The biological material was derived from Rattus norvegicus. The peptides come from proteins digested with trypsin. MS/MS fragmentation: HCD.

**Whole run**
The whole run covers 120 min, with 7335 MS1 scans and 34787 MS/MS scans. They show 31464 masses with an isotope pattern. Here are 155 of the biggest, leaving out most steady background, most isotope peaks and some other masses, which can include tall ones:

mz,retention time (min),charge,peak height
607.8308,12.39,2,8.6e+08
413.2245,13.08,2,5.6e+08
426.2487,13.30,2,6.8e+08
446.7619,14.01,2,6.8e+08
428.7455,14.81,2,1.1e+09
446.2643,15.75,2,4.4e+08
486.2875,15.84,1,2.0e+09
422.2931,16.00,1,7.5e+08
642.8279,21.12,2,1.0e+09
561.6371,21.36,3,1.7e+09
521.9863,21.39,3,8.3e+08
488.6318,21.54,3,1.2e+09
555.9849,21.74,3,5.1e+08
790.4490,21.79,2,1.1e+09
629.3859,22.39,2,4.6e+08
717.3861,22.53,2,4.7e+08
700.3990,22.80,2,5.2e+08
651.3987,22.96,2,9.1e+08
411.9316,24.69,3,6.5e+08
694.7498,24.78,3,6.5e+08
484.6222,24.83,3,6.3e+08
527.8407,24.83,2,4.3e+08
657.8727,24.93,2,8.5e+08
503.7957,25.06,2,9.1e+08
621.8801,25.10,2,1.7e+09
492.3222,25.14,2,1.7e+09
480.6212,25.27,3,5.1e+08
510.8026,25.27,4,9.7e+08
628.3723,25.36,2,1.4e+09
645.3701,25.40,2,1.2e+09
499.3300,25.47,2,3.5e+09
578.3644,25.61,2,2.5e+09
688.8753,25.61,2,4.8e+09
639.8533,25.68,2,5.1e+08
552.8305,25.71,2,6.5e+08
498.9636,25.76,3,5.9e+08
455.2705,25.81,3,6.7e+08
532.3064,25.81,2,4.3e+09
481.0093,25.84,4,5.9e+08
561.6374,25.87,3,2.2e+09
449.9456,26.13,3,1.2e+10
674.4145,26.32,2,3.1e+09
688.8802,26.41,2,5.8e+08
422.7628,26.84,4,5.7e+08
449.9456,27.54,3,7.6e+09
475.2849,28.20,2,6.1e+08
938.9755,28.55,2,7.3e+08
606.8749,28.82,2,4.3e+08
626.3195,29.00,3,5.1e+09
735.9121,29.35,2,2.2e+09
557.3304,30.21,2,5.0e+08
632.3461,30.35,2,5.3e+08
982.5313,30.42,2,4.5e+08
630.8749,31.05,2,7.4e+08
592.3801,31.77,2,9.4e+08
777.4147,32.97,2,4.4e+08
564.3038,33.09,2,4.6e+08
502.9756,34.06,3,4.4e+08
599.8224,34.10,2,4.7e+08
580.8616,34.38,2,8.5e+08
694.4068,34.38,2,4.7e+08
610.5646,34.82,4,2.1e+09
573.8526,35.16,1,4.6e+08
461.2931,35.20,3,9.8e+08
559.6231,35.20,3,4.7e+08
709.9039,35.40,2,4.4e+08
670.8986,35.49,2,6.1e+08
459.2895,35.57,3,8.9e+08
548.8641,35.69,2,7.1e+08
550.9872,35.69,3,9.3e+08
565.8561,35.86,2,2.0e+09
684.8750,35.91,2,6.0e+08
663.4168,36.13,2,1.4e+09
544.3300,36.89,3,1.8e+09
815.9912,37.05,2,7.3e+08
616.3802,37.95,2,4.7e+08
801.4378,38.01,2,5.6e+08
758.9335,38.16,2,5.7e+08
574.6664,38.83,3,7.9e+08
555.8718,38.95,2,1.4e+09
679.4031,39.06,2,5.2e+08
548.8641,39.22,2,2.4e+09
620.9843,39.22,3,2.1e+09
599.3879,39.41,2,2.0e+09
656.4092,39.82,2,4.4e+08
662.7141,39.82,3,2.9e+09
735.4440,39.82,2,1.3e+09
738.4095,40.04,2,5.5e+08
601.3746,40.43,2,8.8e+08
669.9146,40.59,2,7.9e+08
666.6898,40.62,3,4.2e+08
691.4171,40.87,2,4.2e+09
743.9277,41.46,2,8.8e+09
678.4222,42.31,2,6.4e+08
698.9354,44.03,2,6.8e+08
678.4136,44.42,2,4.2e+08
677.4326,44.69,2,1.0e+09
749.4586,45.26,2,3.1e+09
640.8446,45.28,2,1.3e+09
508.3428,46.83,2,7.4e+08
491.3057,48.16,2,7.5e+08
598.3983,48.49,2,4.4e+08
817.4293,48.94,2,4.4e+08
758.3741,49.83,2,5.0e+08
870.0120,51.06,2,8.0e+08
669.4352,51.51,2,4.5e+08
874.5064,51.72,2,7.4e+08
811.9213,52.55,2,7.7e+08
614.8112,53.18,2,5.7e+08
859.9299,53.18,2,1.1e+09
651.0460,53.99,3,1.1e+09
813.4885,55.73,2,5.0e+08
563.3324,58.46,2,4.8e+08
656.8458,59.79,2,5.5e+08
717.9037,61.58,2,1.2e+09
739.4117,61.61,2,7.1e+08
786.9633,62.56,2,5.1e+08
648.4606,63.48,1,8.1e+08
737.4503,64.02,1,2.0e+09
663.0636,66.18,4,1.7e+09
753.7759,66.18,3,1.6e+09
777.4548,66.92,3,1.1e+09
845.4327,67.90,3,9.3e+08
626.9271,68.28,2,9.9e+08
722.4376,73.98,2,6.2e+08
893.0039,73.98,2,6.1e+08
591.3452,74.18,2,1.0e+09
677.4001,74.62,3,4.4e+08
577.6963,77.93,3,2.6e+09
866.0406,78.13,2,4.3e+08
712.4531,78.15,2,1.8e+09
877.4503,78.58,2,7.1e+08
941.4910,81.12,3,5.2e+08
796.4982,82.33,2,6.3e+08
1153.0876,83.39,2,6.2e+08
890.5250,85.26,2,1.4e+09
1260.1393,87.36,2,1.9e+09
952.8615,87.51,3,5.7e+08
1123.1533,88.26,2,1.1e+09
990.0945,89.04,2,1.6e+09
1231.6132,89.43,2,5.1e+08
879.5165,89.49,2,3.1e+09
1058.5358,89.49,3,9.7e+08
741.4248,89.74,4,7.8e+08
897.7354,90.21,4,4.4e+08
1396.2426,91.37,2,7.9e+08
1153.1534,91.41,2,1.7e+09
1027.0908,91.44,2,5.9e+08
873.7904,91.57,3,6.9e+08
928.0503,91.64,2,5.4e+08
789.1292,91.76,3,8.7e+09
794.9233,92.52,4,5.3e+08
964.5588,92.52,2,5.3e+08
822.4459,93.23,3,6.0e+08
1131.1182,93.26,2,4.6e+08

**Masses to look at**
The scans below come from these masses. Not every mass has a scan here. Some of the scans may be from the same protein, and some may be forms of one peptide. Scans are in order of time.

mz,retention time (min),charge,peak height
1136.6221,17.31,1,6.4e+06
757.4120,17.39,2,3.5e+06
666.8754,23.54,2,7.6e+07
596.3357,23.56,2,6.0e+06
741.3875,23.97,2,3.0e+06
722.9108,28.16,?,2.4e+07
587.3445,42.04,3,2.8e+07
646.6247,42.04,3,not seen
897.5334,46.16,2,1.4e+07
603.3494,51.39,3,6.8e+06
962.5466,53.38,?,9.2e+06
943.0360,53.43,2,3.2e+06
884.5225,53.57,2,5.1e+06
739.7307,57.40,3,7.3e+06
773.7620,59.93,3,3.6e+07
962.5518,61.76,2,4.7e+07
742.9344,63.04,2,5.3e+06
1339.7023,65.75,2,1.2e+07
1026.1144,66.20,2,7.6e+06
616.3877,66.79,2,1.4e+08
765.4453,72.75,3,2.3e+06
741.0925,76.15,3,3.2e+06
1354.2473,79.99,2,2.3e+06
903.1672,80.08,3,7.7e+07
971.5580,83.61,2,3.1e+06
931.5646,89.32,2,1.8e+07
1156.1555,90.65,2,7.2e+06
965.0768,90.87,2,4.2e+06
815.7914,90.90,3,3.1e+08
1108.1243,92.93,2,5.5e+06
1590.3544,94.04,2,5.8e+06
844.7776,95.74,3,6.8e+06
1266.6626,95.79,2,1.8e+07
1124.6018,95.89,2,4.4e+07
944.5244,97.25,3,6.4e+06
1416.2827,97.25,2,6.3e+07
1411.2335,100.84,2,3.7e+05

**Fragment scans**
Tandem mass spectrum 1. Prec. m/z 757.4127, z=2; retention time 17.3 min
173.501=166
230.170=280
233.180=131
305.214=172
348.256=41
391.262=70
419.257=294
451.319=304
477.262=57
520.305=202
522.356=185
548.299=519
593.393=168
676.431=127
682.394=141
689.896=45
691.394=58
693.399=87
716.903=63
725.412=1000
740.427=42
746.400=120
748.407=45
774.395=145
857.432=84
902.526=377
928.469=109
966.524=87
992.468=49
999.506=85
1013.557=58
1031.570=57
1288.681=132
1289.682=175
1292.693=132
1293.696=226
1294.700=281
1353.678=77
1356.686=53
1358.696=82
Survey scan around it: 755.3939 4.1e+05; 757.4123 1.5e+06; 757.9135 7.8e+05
Fragment annotation: 451.32 y1; 522.36 y2; 593.39 y3; 740.43 y4; 966.52 y6; 419.26 b1; 548.30 b2; 774.40 b4; 992.47 b6; 676.43 y4-CH4SO; 902.53 y6-CH4SO; 1031.57 y7-CH4SO; 857.43 b5-CH4SO; 928.47 b6-CH4SO; 999.51 b7-CH4SO; 391.26 a1; 520.31 a2; 746.40 a4; 725.41 parent-CH4SO++; 748.41 parent-H2O++; 305.21 cleaved tag
Best candidate: (tmtpro)-NEPEM(ox)AAK(tmtpro)
Conf.: 0.99
Source protein: Alpha-2-macroglobulin receptor-associated protein (Lrpap1, Q99068)

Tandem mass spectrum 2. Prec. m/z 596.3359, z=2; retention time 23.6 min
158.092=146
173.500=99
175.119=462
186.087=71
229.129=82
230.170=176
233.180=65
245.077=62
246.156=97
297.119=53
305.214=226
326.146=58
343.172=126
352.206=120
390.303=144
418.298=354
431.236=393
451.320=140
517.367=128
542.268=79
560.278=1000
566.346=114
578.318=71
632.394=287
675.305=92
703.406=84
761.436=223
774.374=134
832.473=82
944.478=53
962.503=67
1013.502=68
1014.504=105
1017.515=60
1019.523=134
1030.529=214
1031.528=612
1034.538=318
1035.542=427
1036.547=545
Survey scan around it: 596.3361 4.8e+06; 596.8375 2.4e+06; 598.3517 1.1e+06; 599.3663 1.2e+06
Fragment annotation: 175.12 y1; 246.16 y2; 431.24 y4; 560.28 y5; 675.31 y6; 774.37 y7; 418.30 b1; 517.37 b2; 632.39 b3; 761.44 b4; 832.47 b5; 158.09 y1-NH3; 229.13 y2-NH3; 343.17 y3-NH3; 542.27 y5-H2O; 390.30 a1; 186.09 int AN; 245.08 int DE; 305.21 cleaved tag
Best candidate: (tmtpro)-IVDEANAR
Conf.: 0.99
Source protein: Dual specificity protein phosphatase 23 (Dusp23, D3ZRL3)

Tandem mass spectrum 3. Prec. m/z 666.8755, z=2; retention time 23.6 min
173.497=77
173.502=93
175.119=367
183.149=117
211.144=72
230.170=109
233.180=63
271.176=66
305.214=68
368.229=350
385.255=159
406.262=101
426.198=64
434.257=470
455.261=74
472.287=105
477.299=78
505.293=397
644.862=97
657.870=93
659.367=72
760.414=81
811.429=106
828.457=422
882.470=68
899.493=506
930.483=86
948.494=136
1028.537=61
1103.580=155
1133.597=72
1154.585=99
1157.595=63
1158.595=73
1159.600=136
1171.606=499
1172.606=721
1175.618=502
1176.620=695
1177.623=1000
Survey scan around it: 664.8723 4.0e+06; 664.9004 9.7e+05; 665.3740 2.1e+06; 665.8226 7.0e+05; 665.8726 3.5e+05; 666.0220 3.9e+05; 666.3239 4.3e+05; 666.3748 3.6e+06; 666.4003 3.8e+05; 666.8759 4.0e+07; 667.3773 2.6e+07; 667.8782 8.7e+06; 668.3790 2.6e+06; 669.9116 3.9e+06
Fragment annotation: 175.12 y1; 385.26 y3; 472.29 y4; 828.46 y8; 899.49 y9; 434.26 b1; 505.29 b2; 659.37 b4; 760.41 b5; 948.49 b7; 271.18 y2-NH3; 368.23 y3-NH3; 455.26 y4-NH3; 811.43 y8-NH3; 882.47 y9-NH3; 930.48 b7-H2O; 406.26 a1; 477.30 a2; 657.87 parent-H2O++; 183.15 int PL-CO; 211.14 int PL; 305.21 cleaved tag
Best candidate: (tmtpro)-EAPGTTSPLR
Conf.: 0.99
Source protein: RAS protein activator like 1 (Rasal1, D3ZHY9)

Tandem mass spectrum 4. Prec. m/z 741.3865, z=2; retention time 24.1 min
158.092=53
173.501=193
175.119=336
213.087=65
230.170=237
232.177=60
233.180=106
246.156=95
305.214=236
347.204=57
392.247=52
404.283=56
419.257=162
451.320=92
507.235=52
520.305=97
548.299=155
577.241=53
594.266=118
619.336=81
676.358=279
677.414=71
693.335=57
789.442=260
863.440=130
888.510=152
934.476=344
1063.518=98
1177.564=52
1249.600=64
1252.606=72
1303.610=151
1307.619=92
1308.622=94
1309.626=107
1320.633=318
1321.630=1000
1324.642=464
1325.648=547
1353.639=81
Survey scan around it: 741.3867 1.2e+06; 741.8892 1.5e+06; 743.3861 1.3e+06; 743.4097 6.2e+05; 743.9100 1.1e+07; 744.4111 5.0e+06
Fragment annotation: 175.12 y1; 246.16 y2; 347.20 y3; 507.24 y4; 594.27 y5; 693.34 y6; 863.44 y8; 934.48 y9; 1063.52 y10; 419.26 b1; 548.30 b2; 619.34 b3; 676.36 b4; 789.44 b5; 888.51 b6; 158.09 y1-NH3; 577.24 y5-NH3; 520.31 a2; 305.21 cleaved tag
Best candidate: (tmtpro)-NEAGIVSC(cam)TAR
Conf.: 0.99
Source protein: Palladin, cytoskeletal associated protein (Palld, A0A8I6ADX4)

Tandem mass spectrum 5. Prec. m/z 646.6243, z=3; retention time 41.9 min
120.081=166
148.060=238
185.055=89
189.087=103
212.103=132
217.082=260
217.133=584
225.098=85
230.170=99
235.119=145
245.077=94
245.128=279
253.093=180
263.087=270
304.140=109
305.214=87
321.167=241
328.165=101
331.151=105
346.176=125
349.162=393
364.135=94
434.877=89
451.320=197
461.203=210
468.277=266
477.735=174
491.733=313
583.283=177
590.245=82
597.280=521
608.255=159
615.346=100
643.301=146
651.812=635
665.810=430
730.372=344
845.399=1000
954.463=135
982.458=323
Fragment annotation: 148.06 y1; 263.09 y2; 364.14 y3; 608.26 y5; 468.28 b1; 615.35 b2; 730.37 b3; 845.40 b4; 982.46 b5; 491.73 b5++; 597.28 b7++; 665.81 b8++; 245.08 y2-H2O; 590.25 y5-H2O; 954.46 a5; 189.09 int TD-CO; 212.10 int PN; 217.08 int TD; 217.13 int PF-CO; 225.10 int DH-CO; 235.12 int HP; 245.13 int PF; 253.09 int DH; 328.17 int PFT-H2O; 346.18 int PFT; 349.16 int HPN; 461.20 int PFTD; 120.08 F immonium; 305.21 cleaved tag
Best candidate: (tmtpro)-YFDDHPNHPFTDE
Conf.: 0.99
Source protein: 3-alpha-hydroxysteroid dehydrogenase (Akr1c9, P23457)

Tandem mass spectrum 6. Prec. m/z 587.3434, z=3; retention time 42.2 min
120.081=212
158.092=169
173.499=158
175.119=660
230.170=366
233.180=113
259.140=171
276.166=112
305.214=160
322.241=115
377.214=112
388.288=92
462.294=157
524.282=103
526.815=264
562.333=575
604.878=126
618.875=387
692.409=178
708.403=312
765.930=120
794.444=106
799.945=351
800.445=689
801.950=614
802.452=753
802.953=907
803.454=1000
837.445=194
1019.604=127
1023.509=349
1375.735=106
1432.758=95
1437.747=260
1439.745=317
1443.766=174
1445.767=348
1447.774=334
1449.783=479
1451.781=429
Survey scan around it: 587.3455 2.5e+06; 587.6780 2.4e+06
Fragment annotation: 175.12 y1; 276.17 y2; 377.21 y3; 524.28 y4; 708.40 y6; 837.45 y7; 1023.51 y9; 462.29 b3++; 526.82 b4++; 562.33 b5++; 618.88 b6++; 692.41 b7++; 158.09 y1-NH3; 259.14 y2-NH3; 120.08 F immonium; 305.21 cleaved tag
Best candidate: (tmtpro)-K(tmtpro)GEEALFTTR
Conf.: 0.99
Source protein: Translocation protein SEC62 (Sec62, Q7TP42)

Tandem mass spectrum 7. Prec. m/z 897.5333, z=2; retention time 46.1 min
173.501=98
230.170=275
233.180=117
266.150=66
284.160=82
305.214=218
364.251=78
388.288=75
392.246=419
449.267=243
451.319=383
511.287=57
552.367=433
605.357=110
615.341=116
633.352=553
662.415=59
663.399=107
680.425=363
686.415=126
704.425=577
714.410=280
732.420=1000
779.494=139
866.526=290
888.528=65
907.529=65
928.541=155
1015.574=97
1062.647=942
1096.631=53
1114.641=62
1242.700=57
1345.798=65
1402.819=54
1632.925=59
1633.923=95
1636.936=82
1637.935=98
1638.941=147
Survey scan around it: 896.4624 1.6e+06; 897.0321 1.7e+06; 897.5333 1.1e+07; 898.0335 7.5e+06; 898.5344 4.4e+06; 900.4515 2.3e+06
Fragment annotation: 451.32 y1; 552.37 y2; 680.43 y3; 779.49 y4; 866.53 y5; 1062.65 y7; 1345.80 y10; 1402.82 y11; 392.25 b1; 449.27 b2; 633.35 b4; 732.42 b5; 928.54 b7; 1015.57 b8; 1114.64 b9; 1242.70 b10; 662.42 y3-H2O; 663.40 y3-NH3; 615.34 b4-H2O; 714.41 b5-H2O; 1096.63 b9-H2O; 364.25 a1; 605.36 a4; 704.43 a5; 888.53 parent-H2O++; 266.15 int PSV-H2O; 284.16 int PSV; 511.29 int PVSVQ; 305.21 cleaved tag
Best candidate: (tmtpro)-SGPSVPVSVQTK(tmtpro)
Conf.: 0.99
Source protein: WW domain-binding protein 11 (Wbp11, Q5PQQ2)

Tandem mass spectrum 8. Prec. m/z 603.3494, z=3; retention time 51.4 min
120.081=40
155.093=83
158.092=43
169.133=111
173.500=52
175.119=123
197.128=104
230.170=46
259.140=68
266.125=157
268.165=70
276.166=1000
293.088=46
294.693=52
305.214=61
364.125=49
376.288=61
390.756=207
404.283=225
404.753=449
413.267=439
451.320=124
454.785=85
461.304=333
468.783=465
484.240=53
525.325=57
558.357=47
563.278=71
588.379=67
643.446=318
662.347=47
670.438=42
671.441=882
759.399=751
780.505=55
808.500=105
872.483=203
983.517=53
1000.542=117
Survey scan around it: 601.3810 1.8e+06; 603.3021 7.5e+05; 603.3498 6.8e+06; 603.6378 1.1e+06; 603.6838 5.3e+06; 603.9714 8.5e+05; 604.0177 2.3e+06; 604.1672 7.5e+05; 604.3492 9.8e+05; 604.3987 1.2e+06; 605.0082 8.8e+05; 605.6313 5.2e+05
Fragment annotation: 175.12 y1; 276.17 y2; 563.28 y5; 662.35 y6; 759.40 y7; 872.48 y8; 1000.54 y9; 404.28 b1; 461.30 b2; 558.36 b3; 671.44 b4; 808.50 b5; 404.75 b5++; 468.78 b6++; 525.33 b7++; 158.09 y1-NH3; 259.14 y2-NH3; 983.52 y9-NH3; 376.29 a1; 643.45 a4; 780.51 a5; 169.13 int PV-CO; 197.13 int PV; 266.13 int HQ; 268.17 int GPL; 484.24 int PVATD; 305.21 cleaved tag
Best candidate: (tmtpro)-VGPLHQLPVATDTR
Conf.: 0.99
Source protein: Calcineurin-binding protein cabin-1 (Cabin1, O88480)

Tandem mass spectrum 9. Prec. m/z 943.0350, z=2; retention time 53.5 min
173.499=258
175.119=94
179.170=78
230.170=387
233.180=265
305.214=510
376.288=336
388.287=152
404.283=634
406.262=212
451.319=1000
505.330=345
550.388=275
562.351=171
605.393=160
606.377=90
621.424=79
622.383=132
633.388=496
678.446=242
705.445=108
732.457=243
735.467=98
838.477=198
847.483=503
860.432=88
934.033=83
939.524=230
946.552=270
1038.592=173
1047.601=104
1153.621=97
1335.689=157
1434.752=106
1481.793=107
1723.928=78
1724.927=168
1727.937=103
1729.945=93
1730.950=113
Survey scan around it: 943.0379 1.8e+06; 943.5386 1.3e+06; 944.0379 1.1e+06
Fragment annotation: 451.32 y1; 550.39 y2; 621.42 y3; 678.45 y4; 838.48 y5; 939.52 y6; 1038.59 y7; 1153.62 y8; 1481.79 y12; 404.28 b1; 505.33 b2; 562.35 b3; 633.39 b4; 732.46 b5; 847.48 b6; 946.55 b7; 1047.60 b8; 1335.69 b11; 1434.75 b12; 376.29 a1; 605.39 a4; 934.03 parent-H2O++; 305.21 cleaved tag
Best candidate: (tmtpro)-VTGAVDVTC(cam)GAVK(tmtpro)
Conf.: 0.99
Source protein: Perilipin (Plin3, A0A8I6A147)

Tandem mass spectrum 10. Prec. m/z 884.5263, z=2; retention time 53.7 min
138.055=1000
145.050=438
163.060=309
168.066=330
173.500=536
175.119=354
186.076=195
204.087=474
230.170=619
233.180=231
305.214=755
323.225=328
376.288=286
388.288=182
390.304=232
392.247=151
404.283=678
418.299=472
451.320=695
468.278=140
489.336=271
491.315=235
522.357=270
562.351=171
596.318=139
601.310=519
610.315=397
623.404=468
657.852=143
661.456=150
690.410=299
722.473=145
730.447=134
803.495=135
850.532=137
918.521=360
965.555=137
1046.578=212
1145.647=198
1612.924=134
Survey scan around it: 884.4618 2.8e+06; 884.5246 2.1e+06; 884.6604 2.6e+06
Fragment annotation: 451.32 y1; 522.36 y2; 623.40 y3; 722.47 y4; 850.53 y5; 965.56 y6; 404.28 b1; 491.32 b2; 562.35 b3; 690.41 b4; 803.50 b5; 918.52 b6; 1046.58 b7; 1145.65 b8; 376.29 a1; 305.21 cleaved tag
Best candidate: (tmtpro)-VSAQLDQVTAK(tmtpro)
Conf.: 0.99
Source protein: Early endosome antigen 1 (Eea1, A0A8I6AIN6)

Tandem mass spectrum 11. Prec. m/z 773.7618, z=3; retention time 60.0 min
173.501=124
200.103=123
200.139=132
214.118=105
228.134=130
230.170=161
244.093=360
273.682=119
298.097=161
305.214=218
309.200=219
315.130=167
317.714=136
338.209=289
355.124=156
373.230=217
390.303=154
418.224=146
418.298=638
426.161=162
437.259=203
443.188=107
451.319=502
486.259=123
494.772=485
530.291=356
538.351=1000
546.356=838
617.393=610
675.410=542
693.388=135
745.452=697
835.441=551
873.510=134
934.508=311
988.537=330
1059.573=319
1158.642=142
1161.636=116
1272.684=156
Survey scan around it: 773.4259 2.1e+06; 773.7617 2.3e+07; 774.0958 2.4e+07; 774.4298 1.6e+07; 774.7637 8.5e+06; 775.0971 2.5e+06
Fragment annotation: 451.32 y1; 538.35 y2; 675.41 y3; 338.21 y3++; 835.44 y4; 418.22 y4++; 934.51 y5; 1161.64 y7; 418.30 b1; 546.36 b2; 617.39 b3; 745.45 b4; 873.51 b5; 988.54 b6; 1059.57 b7; 1158.64 b8; 1272.68 b9; 390.30 a1; 200.10 int QA; 200.14 int NI-CO; 214.12 int VN; 228.13 int NI; 244.09 int QD; 298.10 int C(cam)H; 315.13 int QDA; 443.19 int AQQD; 305.21 cleaved tag
Best candidate: (tmtpro)-LQAQQDAVNIVC(cam)HSK(tmtpro)
Conf.: 0.99
Source protein: 26S proteasome non-ATPase regulatory subunit 4 (Psmd4, A6K2U1)

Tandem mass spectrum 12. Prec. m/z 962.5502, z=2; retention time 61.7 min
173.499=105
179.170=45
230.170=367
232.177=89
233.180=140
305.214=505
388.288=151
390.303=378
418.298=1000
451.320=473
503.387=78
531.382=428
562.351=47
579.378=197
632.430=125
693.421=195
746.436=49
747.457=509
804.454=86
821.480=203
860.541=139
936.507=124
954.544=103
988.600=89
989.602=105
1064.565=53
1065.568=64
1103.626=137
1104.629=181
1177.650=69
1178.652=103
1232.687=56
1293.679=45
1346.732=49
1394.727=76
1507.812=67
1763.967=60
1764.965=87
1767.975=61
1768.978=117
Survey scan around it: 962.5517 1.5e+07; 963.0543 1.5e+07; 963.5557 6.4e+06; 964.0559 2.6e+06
Fragment annotation: 451.32 y1; 579.38 y2; 693.42 y3; 821.48 y4; 936.51 y5; 1064.57 y6; 1177.65 y7; 418.30 b1; 531.38 b2; 632.43 b3; 747.46 b4; 860.54 b5; 988.60 b6; 1103.63 b7; 562.35 y2-NH3; 804.45 y4-NH3; 390.30 a1; 503.39 a2; 305.21 cleaved tag; 989.60 b6 isotope; 1065.57 y6 isotope; 1104.63 b7 isotope
Best candidate: (tmtpro)-LITDLQDQNQK(tmtpro)
Conf.: 0.99
Source protein: Kinesin-1 heavy chain (Kif5b, Q2PQA9)

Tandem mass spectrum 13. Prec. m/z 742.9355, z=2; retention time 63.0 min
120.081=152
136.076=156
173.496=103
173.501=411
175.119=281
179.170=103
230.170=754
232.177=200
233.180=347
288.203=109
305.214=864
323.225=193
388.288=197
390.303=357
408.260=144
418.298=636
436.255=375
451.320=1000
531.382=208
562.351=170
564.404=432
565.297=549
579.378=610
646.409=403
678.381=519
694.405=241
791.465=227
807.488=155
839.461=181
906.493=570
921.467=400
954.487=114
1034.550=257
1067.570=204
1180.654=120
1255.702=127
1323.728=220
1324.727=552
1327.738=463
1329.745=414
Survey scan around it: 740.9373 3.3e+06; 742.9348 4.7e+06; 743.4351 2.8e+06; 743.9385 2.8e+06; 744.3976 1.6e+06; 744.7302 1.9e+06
Fragment annotation: 451.32 y1; 579.38 y2; 694.41 y3; 807.49 y4; 436.26 b1; 565.30 b2; 678.38 b3; 791.47 b4; 906.49 b5; 1034.55 b6; 562.35 y2-NH3; 408.26 a1; 305.21 cleaved tag
Best candidate: (tmtpro)-MELLDQK(tmtpro)
Conf.: 0.65
Close rivals: (tmtpro)-LMEIDQK(tmtpro) [0.25]
Source protein: PRKCA-binding protein (Pick1, Q9EP80), if the peptide is right

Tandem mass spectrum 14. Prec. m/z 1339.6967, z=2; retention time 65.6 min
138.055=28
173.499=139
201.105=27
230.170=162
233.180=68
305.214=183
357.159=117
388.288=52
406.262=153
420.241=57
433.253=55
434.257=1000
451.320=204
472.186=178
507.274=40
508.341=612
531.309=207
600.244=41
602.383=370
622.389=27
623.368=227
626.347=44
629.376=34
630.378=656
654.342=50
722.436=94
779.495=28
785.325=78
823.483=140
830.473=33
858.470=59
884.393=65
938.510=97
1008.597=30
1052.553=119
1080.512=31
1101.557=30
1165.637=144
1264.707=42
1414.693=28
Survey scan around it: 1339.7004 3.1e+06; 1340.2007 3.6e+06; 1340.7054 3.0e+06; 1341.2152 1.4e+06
Fragment annotation: 451.32 y1; 508.34 y2; 623.37 y3; 722.44 y4; 823.48 y5; 938.51 y6; 1052.55 y7; 1165.64 y8; 1264.71 y9; 434.26 b1; 531.31 b2; 630.38 b3; 858.47 b5; 1101.56 b7; 1414.69 b10; 406.26 a1; 602.38 a3; 830.47 a5; 357.16 int PMQ; 472.19 int PMQD; 600.24 int PMQDQ; 305.21 cleaved tag
Best candidate: (tmtpro)-EPVPMQDQGQVLNDTVDGK(tmtpro)
Conf.: 0.99
Source protein: Ras GTPase-activating protein 1 (Rasa1, P50904)

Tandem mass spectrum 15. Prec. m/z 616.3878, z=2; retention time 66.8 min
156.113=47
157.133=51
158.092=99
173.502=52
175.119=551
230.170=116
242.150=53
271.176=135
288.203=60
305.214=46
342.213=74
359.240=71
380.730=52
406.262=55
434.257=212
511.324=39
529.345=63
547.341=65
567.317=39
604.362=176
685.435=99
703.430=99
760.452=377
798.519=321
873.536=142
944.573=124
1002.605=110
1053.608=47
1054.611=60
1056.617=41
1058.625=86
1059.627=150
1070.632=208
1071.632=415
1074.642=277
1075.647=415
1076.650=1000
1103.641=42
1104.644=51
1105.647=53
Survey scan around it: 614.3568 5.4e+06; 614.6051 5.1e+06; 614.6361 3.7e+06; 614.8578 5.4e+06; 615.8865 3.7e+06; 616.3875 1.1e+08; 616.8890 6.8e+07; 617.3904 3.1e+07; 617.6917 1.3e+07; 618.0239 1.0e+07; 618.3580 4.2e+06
Fragment annotation: 175.12 y1; 288.20 y2; 359.24 y3; 529.35 y5; 685.44 y7; 798.52 y8; 434.26 b1; 547.34 b2; 604.36 b3; 703.43 b4; 760.45 b5; 873.54 b6; 944.57 b7; 158.09 y1-NH3; 271.18 y2-NH3; 342.21 y3-NH3; 406.26 a1; 242.15 int GLA; 305.21 cleaved tag
Best candidate: (tmtpro)-ELGVGLALR
Conf.: 0.99
Source protein: Pyridoxal phosphate homeostasis protein (Plpbp, A0ABK0LN13)

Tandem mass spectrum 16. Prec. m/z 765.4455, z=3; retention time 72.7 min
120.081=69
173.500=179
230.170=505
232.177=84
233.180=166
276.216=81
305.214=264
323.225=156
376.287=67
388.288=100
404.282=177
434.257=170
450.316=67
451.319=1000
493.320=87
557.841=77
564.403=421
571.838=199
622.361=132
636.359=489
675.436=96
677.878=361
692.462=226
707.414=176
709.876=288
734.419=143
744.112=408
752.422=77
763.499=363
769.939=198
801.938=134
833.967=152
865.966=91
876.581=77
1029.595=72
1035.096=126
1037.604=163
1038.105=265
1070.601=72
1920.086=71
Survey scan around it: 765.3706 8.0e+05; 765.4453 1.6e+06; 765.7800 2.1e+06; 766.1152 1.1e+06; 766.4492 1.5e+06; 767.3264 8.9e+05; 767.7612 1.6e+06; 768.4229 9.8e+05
Fragment annotation: 451.32 y1; 564.40 y2; 692.46 y3; 763.50 y4; 876.58 y5; 434.26 b1; 571.84 b4++; 636.36 b5++; 709.88 b6++; 801.94 b8++; 865.97 b9++; 675.44 y3-NH3; 744.11 parent-CH4SO+++; 120.08 F immonium; 305.21 cleaved tag
Best candidate: (tmtpro)-EK(tmtpro)FEEM(ox)IAQIK(tmtpro)
Conf.: 0.99
Source protein: T-complex protein 1 subunit epsilon (Cct5, Q68FQ0)

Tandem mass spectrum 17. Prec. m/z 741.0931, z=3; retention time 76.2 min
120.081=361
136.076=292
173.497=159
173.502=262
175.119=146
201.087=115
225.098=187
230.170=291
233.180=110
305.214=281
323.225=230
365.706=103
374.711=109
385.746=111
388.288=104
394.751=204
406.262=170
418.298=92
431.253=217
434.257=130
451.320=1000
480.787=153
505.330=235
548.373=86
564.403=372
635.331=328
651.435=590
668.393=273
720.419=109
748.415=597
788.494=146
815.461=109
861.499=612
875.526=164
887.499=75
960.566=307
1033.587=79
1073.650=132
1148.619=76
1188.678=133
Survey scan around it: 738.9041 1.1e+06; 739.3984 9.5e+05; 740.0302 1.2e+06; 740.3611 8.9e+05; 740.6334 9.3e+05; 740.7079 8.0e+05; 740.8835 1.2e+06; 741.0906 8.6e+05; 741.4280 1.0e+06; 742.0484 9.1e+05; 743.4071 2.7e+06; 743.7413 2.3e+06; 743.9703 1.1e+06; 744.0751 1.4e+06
Fragment annotation: 451.32 y1; 564.40 y2; 651.44 y3; 788.49 y4; 394.75 y4++; 875.53 y5; 1033.59 y7; 1148.62 y8; 434.26 b1; 635.33 b3; 748.42 b4; 861.50 b5; 960.57 b6; 1073.65 b7; 1188.68 b8; 385.75 y4-H2O++; 406.26 a1; 720.42 a4; 225.10 int SH; 305.21 cleaved tag
Best candidate: (tmtpro)-ENSLLVLDSASHSIK(tmtpro)
Conf.: 0.99
Source protein: E3 ubiquitin-protein ligase NHLRC1 (Nhlrc1, Q6IMG5)

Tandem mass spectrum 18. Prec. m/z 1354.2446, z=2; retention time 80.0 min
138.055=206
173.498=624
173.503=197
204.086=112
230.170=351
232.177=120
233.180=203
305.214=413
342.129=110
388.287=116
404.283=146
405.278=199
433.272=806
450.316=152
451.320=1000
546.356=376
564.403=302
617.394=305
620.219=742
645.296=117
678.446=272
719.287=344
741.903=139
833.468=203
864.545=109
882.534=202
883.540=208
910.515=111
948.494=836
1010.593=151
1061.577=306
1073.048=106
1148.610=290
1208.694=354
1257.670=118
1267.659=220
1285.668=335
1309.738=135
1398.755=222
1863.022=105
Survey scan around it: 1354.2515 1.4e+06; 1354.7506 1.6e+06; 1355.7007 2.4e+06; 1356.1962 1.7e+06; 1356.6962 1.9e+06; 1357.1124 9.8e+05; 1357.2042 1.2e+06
Fragment annotation: 451.32 y1; 564.40 y2; 678.45 y3; 882.53 y5; 1010.59 y6; 1208.69 y8; 1309.74 y9; 433.27 b1; 546.36 b2; 617.39 b3; 833.47 b5; 948.49 b6; 1061.58 b7; 1148.61 b8; 1285.67 b9; 1398.76 b10; 1267.66 b9-H2O; 405.28 a1; 1257.67 a9; 645.30 int PTQGFN; 305.21 cleaved tag; 883.54 y5 isotope
Best candidate: (tmtpro)-QLASEDISHITPTQGFNIK(tmtpro)
Conf.: 0.99
Source protein: ADP-ribosylation factor-like protein 3 (Arl3, P37996)

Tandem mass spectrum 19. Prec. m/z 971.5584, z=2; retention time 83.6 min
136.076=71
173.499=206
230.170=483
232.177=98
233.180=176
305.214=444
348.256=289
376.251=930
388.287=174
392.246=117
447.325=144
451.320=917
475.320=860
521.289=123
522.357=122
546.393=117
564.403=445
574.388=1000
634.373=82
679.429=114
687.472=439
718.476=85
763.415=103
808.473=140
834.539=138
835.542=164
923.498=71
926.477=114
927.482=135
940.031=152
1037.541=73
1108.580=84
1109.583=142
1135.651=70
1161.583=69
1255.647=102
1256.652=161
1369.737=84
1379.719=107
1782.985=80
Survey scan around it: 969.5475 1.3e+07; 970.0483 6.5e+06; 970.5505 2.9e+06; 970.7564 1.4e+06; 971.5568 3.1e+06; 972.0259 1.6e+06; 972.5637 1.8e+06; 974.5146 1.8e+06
Fragment annotation: 451.32 y1; 564.40 y2; 679.43 y3; 808.47 y4; 923.50 y5; 1037.54 y6; 1108.58 y7; 1255.65 y8; 376.25 b1; 475.32 b2; 574.39 b3; 687.47 b4; 834.54 b5; 348.26 a1; 447.33 a2; 546.39 a3; 305.21 cleaved tag
Best candidate: (tmtpro)-AVVIFANDEDIK(tmtpro)
Conf.: 0.99
Source protein: Metabotropic glutamate receptor 7 (Grm7, P35400)

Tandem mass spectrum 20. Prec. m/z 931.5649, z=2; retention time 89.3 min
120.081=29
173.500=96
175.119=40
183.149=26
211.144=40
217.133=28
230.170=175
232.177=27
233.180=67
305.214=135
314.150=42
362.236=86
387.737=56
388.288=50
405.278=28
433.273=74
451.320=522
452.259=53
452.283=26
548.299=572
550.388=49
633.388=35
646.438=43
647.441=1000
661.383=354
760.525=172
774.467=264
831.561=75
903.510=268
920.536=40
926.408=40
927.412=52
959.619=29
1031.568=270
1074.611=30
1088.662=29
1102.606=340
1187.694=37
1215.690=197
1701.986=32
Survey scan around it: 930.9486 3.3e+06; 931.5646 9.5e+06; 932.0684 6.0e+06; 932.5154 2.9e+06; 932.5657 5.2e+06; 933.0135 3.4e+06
Fragment annotation: 451.32 y1; 550.39 y2; 647.44 y3; 760.53 y4; 831.56 y5; 959.62 y6; 1088.66 y7; 362.24 b1; 433.27 b2; 548.30 b3; 661.38 b4; 774.47 b5; 903.51 b6; 1031.57 b7; 1102.61 b8; 1215.69 b9; 405.28 a2; 633.39 a4; 1074.61 a8; 1187.69 a9; 183.15 int LP-CO; 211.14 int LP; 305.21 cleaved tag
Best candidate: (tmtpro)-GADILEQALPVK(tmtpro)
Conf.: 0.99
Source protein: RNA polymerase II subunit A C-terminal domain phosphatase (Ctdp1, A0A0G2K0J7)

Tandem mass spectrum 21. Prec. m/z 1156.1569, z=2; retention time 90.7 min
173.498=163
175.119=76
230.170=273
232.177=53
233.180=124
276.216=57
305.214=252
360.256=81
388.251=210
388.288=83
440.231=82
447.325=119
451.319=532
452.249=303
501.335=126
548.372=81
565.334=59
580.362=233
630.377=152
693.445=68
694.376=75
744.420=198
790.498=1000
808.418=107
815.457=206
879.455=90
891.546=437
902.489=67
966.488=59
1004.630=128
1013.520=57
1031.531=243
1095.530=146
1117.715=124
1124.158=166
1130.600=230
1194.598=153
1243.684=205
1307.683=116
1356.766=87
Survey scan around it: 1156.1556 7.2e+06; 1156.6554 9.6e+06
Fragment annotation: 451.32 y1; 580.36 y2; 693.45 y3; 790.50 y4; 891.55 y5; 1004.63 y6; 1117.72 y7; 452.25 b1; 565.33 b2; 694.38 b3; 808.42 b4; 879.46 b5; 966.49 b6; 1095.53 b7; 1194.60 b8; 1307.68 b9; 501.34 b2-CH4SO; 630.38 b3-CH4SO; 744.42 b4-CH4SO; 815.46 b5-CH4SO; 902.49 b6-CH4SO; 1031.53 b7-CH4SO; 1130.60 b8-CH4SO; 1243.68 b9-CH4SO; 1356.77 b10-CH4SO; 1124.16 parent-CH4SO++; 305.21 cleaved tag
Best candidate: (tmtpro)-M(ox)IENASEVLITPLEK(tmtpro)
Conf.: 0.99
Source protein: Rho GTPase-activating protein 26 (Arhgap26, A0A8I6APL5)

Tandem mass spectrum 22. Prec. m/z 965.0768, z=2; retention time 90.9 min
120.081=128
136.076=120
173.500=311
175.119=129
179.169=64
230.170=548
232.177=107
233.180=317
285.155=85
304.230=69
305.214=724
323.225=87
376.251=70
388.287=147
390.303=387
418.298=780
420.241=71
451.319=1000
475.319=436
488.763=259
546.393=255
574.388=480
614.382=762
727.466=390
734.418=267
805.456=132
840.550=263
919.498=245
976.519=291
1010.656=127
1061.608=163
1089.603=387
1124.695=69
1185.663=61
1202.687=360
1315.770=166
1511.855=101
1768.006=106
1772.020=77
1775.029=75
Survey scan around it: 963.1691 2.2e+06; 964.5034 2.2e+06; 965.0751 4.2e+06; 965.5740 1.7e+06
Fragment annotation: 451.32 y1; 614.38 y2; 727.47 y3; 840.55 y4; 1010.66 y6; 1124.70 y7; 1511.86 y11; 418.30 b1; 475.32 b2; 574.39 b3; 734.42 b4; 805.46 b5; 919.50 b6; 976.52 b7; 1089.60 b8; 1202.69 b9; 1315.77 b10; 1185.66 b9-NH3; 390.30 a1; 546.39 a3; 1061.61 a8; 285.16 int NGL; 136.08 Y immonium; 305.21 cleaved tag
Best candidate: (tmtpro)-LGVC(cam)ANGLLIYK(tmtpro)
Conf.: 0.99
Source protein: Erythrocyte membrane protein band 4.1-like 2 (Epb41l2, A0A0G2K162)

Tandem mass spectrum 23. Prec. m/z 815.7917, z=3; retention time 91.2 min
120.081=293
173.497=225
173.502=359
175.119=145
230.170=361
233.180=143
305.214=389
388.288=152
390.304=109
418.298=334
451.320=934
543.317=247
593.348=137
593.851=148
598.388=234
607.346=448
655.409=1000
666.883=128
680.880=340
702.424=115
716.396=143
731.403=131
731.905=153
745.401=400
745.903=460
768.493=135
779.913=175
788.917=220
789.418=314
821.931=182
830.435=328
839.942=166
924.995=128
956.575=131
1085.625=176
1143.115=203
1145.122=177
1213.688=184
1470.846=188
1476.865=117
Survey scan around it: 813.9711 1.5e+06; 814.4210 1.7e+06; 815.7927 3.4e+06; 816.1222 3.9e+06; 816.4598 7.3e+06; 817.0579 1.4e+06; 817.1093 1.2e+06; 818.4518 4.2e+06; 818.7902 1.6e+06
Fragment annotation: 451.32 y1; 598.39 y2; 655.41 y3; 768.49 y4; 1085.63 b7; 543.32 b7++; 1213.69 b8; 607.35 b8++; 680.88 b9++; 745.40 b10++; 788.92 b11++; 779.91 b11-H2O++; 830.44 b12-H2O++; 120.08 F immonium; 305.21 cleaved tag; 745.90 b10++ isotope; 789.42 b11++ isotope
Best candidate: (tmtpro)-VRPGELEQFESTIGFK(tmtpro)
Conf.: 0.98
Source protein: Erythrocyte membrane protein band 4.1-like 2 (Epb41l2, A0A0G2K162)

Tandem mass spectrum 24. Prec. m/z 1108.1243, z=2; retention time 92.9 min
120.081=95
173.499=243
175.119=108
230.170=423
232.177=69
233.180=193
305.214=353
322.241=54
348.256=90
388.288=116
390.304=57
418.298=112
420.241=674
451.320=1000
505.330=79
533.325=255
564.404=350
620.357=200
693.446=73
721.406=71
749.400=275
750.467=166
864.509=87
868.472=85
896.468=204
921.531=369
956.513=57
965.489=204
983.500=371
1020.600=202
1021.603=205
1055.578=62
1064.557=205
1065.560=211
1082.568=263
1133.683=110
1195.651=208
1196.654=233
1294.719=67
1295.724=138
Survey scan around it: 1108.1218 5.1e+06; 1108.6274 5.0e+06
Fragment annotation: 451.32 y1; 564.40 y2; 693.45 y3; 750.47 y4; 864.51 y5; 921.53 y6; 1020.60 y7; 1133.68 y8; 420.24 b1; 533.33 b2; 620.36 b3; 749.40 b4; 896.47 b5; 983.50 b6; 1082.57 b7; 1195.65 b8; 1294.72 b9; 965.49 b6-H2O; 1064.56 b7-H2O; 505.33 a2; 721.41 a4; 868.47 a5; 120.08 F immonium; 305.21 cleaved tag; 1021.60 y7 isotope; 1065.56 b7-H2O isotope; 1196.65 b8 isotope
Best candidate: (tmtpro)-DLSEFSVIVGNGEIK(tmtpro)
Conf.: 0.99
Source protein: Kinesin heavy chain isoform 5A (Kif5a, Q6QLM7)

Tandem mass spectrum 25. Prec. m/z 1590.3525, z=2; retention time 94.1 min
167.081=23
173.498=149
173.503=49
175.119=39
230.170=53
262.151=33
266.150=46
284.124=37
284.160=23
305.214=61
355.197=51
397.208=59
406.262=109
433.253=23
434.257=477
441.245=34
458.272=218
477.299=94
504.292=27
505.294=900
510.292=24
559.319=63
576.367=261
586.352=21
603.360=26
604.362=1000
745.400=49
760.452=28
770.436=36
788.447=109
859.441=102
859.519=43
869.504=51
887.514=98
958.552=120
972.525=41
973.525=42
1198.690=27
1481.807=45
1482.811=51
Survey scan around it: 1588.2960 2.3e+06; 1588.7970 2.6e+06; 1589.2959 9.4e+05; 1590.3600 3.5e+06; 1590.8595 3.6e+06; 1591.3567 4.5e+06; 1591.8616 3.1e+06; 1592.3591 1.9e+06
Fragment annotation: 175.12 y1; 262.15 y2; 458.27 y4; 559.32 y5; 745.40 y6; 859.44 y7; 972.53 y8; 1198.69 y10; 1481.81 y13; 434.26 b1; 505.29 b2; 604.36 b3; 788.45 b5; 887.51 b6; 958.55 b7; 441.25 y4-NH3; 586.35 b3-H2O; 770.44 b5-H2O; 869.50 b6-H2O; 406.26 a1; 477.30 a2; 576.37 a3; 760.45 a5; 859.52 a6; 266.15 int VPS-H2O; 284.12 int PGE; 284.16 int VPS; 355.20 int AVPS; 397.21 int PGEL; 510.29 int PGELI; 305.21 cleaved tag; 973.53 y8 isotope; 1482.81 y13 isotope
Best candidate: (tmtpro)-EAVPSVAPSGLSGGGGAPGELIINWTPVSR
Conf.: 0.99
Source protein: Contactin-2 (Cntn2, P22063)

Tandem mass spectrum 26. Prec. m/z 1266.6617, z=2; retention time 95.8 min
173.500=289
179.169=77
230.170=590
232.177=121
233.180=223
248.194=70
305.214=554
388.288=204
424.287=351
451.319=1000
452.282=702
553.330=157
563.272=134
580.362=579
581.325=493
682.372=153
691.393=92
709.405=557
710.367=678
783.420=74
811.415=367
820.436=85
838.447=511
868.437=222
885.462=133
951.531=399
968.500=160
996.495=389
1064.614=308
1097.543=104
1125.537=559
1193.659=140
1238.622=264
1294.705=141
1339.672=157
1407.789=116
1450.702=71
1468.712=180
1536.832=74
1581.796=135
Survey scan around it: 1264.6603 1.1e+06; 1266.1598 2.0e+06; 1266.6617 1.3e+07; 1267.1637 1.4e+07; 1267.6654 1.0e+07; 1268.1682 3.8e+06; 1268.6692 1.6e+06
Fragment annotation: 451.32 y1; 580.36 y2; 709.41 y3; 838.45 y4; 951.53 y5; 1064.61 y6; 1193.66 y7; 1294.71 y8; 1407.79 y9; 1536.83 y10; 452.28 b1; 581.33 b2; 710.37 b3; 811.42 b4; 868.44 b5; 996.50 b6; 1125.54 b7; 1238.62 b8; 1339.67 b9; 1468.71 b10; 1581.80 b11; 691.39 y3-H2O; 820.44 y4-H2O; 1450.70 b10-H2O; 424.29 a1; 553.33 a2; 682.37 a3; 783.42 a4; 968.50 a6; 1097.54 a7; 305.21 cleaved tag
Best candidate: (tmtpro)-FEETGQELTELLEEEK(tmtpro)
Conf.: 0.99
Source protein: ADP-ribosylation factor-like protein 3 (Arl3, P37996)

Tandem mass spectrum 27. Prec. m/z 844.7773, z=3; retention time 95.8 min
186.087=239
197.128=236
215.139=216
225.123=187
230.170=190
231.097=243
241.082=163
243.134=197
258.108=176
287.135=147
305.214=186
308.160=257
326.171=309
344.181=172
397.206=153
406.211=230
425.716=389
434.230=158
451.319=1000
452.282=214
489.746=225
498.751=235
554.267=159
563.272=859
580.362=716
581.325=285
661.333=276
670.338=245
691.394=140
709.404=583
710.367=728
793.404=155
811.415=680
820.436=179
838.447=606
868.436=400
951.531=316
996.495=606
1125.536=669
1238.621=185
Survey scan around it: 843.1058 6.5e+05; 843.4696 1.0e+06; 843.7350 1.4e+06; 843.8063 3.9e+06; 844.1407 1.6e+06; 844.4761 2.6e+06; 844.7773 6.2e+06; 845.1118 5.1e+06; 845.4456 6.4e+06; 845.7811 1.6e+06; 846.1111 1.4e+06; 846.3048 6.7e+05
Same neutral mass as scan 26, at another charge and at about the same time. The peaks in common include that scan's b6, b7, b8, y1, y2, y3, y4 and y5.
Fragment annotation: 451.32 y1; 580.36 y2; 709.40 y3; 838.45 y4; 951.53 y5; 452.28 b1; 581.33 b2; 710.37 b3; 811.42 b4; 868.44 b5; 996.50 b6; 1125.54 b7; 1238.62 b8; 691.39 y3-H2O; 820.44 y4-H2O; 793.40 b4-H2O; 186.09 int GQ; 197.13 int LT-H2O; 215.14 int LT; 225.12 int EL-H2O; 231.10 int ET; 243.13 int EL; 258.11 int QE; 287.14 int TGQ; 326.17 int ELT-H2O; 344.18 int ELT; 305.21 cleaved tag
Best candidate: (tmtpro)-FEETGQELTELLEEEK(tmtpro)
Conf.: 0.99
Source protein: ADP-ribosylation factor-like protein 3 (Arl3, P37996)

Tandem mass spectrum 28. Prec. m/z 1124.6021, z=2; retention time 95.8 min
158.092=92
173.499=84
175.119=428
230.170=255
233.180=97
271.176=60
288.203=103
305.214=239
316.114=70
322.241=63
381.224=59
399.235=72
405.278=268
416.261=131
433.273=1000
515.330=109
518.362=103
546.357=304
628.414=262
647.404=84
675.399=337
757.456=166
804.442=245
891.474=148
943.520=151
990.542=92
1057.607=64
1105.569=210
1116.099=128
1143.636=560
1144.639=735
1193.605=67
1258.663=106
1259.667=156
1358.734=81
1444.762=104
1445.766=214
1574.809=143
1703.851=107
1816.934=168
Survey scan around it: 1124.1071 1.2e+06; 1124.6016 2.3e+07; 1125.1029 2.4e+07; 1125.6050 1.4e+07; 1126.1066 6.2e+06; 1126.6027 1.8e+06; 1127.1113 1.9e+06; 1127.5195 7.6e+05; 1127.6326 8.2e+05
Fragment annotation: 175.12 y1; 288.20 y2; 416.26 y3; 515.33 y4; 628.41 y5; 757.46 y6; 943.52 y8; 1143.64 y10; 1258.66 y11; 1444.76 y13; 433.27 b1; 546.36 b2; 675.40 b3; 804.44 b4; 891.47 b5; 990.54 b6; 1105.57 b7; 158.09 y1-NH3; 271.18 y2-NH3; 399.24 y3-NH3; 405.28 a1; 518.36 a2; 647.40 a3; 1116.10 parent-NH3++; 316.11 int GEE; 305.21 cleaved tag; 1144.64 y10 isotope; 1259.67 y11 isotope
Best candidate: (tmtpro)-QLEESVDSLGEELVQLR
Conf.: 0.99
Source protein: Kinesin-1 heavy chain (Kif5b, Q2PQA9)

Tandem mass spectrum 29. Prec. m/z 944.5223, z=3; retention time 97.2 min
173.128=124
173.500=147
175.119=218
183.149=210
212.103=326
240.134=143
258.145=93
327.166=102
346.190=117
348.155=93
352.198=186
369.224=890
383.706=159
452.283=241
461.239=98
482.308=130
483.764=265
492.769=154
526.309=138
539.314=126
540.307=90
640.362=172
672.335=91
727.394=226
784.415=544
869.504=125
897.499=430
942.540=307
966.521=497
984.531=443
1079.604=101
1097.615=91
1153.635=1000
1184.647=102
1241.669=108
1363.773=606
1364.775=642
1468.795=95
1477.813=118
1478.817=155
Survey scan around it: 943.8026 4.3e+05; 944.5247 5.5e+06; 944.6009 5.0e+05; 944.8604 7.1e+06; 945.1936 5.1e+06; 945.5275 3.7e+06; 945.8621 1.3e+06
Fragment annotation: 175.12 y1; 369.22 y3; 482.31 y4; 942.54 y8; 1153.64 y10; 1363.77 y12; 1477.81 y13; 452.28 b1; 539.31 b2; 640.36 b3; 727.39 b4; 784.42 b5; 897.50 b6; 984.53 b7; 1097.62 b8; 1184.65 b9; 1241.67 b10; 1468.80 b12; 352.20 y3-NH3; 966.52 b7-H2O; 1079.60 b8-H2O; 869.50 a6; 212.10 int NP; 240.13 int SGL-H2O; 258.15 int SGL; 348.16 int PSY; 461.24 int PSYL; 672.34 int PNPSYL; 1364.78 y12 isotope; 1478.82 y13 isotope
Best candidate: (tmtpro)-FSTSGLSISGLNPLPNPSYLLPPR
Conf.: 0.99
Source protein: Alpha-internexin (Ina, P23565)

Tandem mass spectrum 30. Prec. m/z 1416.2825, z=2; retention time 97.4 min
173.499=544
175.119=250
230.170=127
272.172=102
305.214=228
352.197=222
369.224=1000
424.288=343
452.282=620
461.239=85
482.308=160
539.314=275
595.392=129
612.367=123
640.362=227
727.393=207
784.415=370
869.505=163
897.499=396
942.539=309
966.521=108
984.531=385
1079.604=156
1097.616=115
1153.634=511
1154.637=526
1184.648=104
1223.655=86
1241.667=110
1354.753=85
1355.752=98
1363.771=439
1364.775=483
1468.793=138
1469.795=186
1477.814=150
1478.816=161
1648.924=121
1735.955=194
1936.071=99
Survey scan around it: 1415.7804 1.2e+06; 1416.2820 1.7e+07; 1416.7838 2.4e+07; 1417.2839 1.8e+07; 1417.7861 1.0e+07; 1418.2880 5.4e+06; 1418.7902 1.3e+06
The same neutral mass as scan 29, in a different charge state and at about the same time. The peaks in common include scan 29's b12, y1, y3, y4, y8, y10, y12 and y13.
Fragment annotation: 175.12 y1; 272.17 y2; 369.22 y3; 482.31 y4; 595.39 y5; 942.54 y8; 1153.63 y10; 1363.77 y12; 1477.81 y13; 452.28 b1; 539.31 b2; 640.36 b3; 727.39 b4; 784.42 b5; 897.50 b6; 984.53 b7; 1097.62 b8; 1184.65 b9; 1241.67 b10; 1354.75 b11; 1468.79 b12; 352.20 y3-NH3; 966.52 b7-H2O; 1079.60 b8-H2O; 1223.66 b10-H2O; 424.29 a1; 612.37 a3; 869.51 a6; 461.24 int PSYL; 305.21 cleaved tag; 1154.64 y10 isotope; 1355.75 b11 isotope; 1364.78 y12 isotope; 1469.80 b12 isotope; 1478.82 y13 isotope
Best candidate: (tmtpro)-FSTSGLSISGLNPLPNPSYLLPPR
Conf.: 0.99
Source protein: Alpha-internexin (Ina, P23565)

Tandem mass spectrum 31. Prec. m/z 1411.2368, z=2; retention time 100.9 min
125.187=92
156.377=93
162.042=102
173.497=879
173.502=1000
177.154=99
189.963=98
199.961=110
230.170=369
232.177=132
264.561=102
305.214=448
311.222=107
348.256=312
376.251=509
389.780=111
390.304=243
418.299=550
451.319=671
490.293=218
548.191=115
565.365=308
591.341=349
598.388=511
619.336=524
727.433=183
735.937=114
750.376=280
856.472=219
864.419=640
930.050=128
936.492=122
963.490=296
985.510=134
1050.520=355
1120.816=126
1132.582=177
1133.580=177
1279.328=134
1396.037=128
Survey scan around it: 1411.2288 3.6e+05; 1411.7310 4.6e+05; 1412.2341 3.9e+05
Fragment annotation: 451.32 y1; 598.39 y2; 727.43 y3; 856.47 y4; 985.51 y5; 1132.58 y6; 376.25 b1; 490.29 b2; 619.34 b3; 750.38 b4; 864.42 b5; 963.49 b6; 1050.52 b7; 348.26 a1; 591.34 a3; 305.21 cleaved tag; 1133.58 y6 isotope
Best candidate: (tmtpro)-ANEMNVSPASLASLFEEEFK(tmtpro)
Conf.: 0.99
Source protein: cysteine--tRNA ligase (Cars2, A0A8I5ZXZ9)

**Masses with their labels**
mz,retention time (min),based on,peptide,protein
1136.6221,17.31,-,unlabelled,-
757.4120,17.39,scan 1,(tmtpro)-NEPEM(ox)AAK(tmtpro),Lrpap1
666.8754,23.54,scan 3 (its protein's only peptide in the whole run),(tmtpro)-EAPGTTSPLR,Rasal1 (rests on one peptide)
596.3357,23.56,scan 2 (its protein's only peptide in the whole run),(tmtpro)-IVDEANAR,Dusp23 (rests on one peptide)
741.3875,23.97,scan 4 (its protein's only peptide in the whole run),(tmtpro)-NEAGIVSC(cam)TAR,Palld (rests on one peptide)
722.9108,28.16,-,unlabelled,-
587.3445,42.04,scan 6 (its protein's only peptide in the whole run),(tmtpro)-K(tmtpro)GEEALFTTR,Sec62 (rests on one peptide)
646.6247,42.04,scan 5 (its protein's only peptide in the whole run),(tmtpro)-YFDDHPNHPFTDE,Akr1c9 (rests on one peptide)
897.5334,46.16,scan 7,(tmtpro)-SGPSVPVSVQTK(tmtpro),Wbp11
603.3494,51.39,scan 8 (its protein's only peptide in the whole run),(tmtpro)-VGPLHQLPVATDTR,Cabin1 (rests on one peptide)
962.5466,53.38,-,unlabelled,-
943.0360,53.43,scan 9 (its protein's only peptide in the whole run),(tmtpro)-VTGAVDVTC(cam)GAVK(tmtpro),Plin3 (rests on one peptide)
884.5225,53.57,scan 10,(tmtpro)-VSAQLDQVTAK(tmtpro),Eea1
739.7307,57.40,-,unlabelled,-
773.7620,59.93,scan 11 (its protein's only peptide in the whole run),(tmtpro)-LQAQQDAVNIVC(cam)HSK(tmtpro),Psmd4 (rests on one peptide)
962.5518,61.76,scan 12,(tmtpro)-LITDLQDQNQK(tmtpro),Kif5b
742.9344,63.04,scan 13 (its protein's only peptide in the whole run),(tmtpro)-MELLDQK(tmtpro) (uncertain),"Pick1, if the peptide is right (rests on one peptide)"
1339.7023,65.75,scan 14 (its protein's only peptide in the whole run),(tmtpro)-EPVPMQDQGQVLNDTVDGK(tmtpro),Rasa1 (rests on one peptide)
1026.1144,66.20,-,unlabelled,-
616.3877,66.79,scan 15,(tmtpro)-ELGVGLALR,Plpbp
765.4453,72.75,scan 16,(tmtpro)-EK(tmtpro)FEEM(ox)IAQIK(tmtpro),Cct5
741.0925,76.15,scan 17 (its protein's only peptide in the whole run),(tmtpro)-ENSLLVLDSASHSIK(tmtpro),Nhlrc1 (rests on one peptide)
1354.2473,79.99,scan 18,(tmtpro)-QLASEDISHITPTQGFNIK(tmtpro),Arl3
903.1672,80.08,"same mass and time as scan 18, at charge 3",(tmtpro)-QLASEDISHITPTQGFNIK(tmtpro),Arl3
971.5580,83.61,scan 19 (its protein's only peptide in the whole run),(tmtpro)-AVVIFANDEDIK(tmtpro),Grm7 (rests on one peptide)
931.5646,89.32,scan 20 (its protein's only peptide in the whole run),(tmtpro)-GADILEQALPVK(tmtpro),Ctdp1 (rests on one peptide)
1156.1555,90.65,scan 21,(tmtpro)-M(ox)IENASEVLITPLEK(tmtpro),Arhgap26
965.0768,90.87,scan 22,(tmtpro)-LGVC(cam)ANGLLIYK(tmtpro),Epb41l2
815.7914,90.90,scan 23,(tmtpro)-VRPGELEQFESTIGFK(tmtpro),Epb41l2
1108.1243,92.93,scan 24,(tmtpro)-DLSEFSVIVGNGEIK(tmtpro),Kif5a
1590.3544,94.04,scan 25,(tmtpro)-EAVPSVAPSGLSGGGGAPGELIINWTPVSR,Cntn2
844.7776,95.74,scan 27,(tmtpro)-FEETGQELTELLEEEK(tmtpro),Arl3
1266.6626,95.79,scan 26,(tmtpro)-FEETGQELTELLEEEK(tmtpro),Arl3
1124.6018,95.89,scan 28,(tmtpro)-QLEESVDSLGEELVQLR,Kif5b
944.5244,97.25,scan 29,(tmtpro)-FSTSGLSISGLNPLPNPSYLLPPR,Ina
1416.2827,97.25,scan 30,(tmtpro)-FSTSGLSISGLNPLPNPSYLLPPR,Ina
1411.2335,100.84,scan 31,(tmtpro)-ANEMNVSPASLASLFEEEFK(tmtpro),Cars2

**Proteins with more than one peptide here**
- Scans 12 and 28: 2 peptides of Kinesin-1 heavy chain (Kif5b, Q2PQA9). These scans cover residues 659-675 and 729-739 of its 963 residues.
- Scans 18, 26 and 27: 2 peptides of ADP-ribosylation factor-like protein 3 (Arl3, P37996). These scans cover residues 36-54 and 100-115 of its 182 residues.
- Scans 22 and 23: 2 peptides of Erythrocyte membrane protein band 4.1-like 2 (Epb41l2, A0A0G2K162). These scans cover residues 416-427 and 454-469 of its 1048 residues.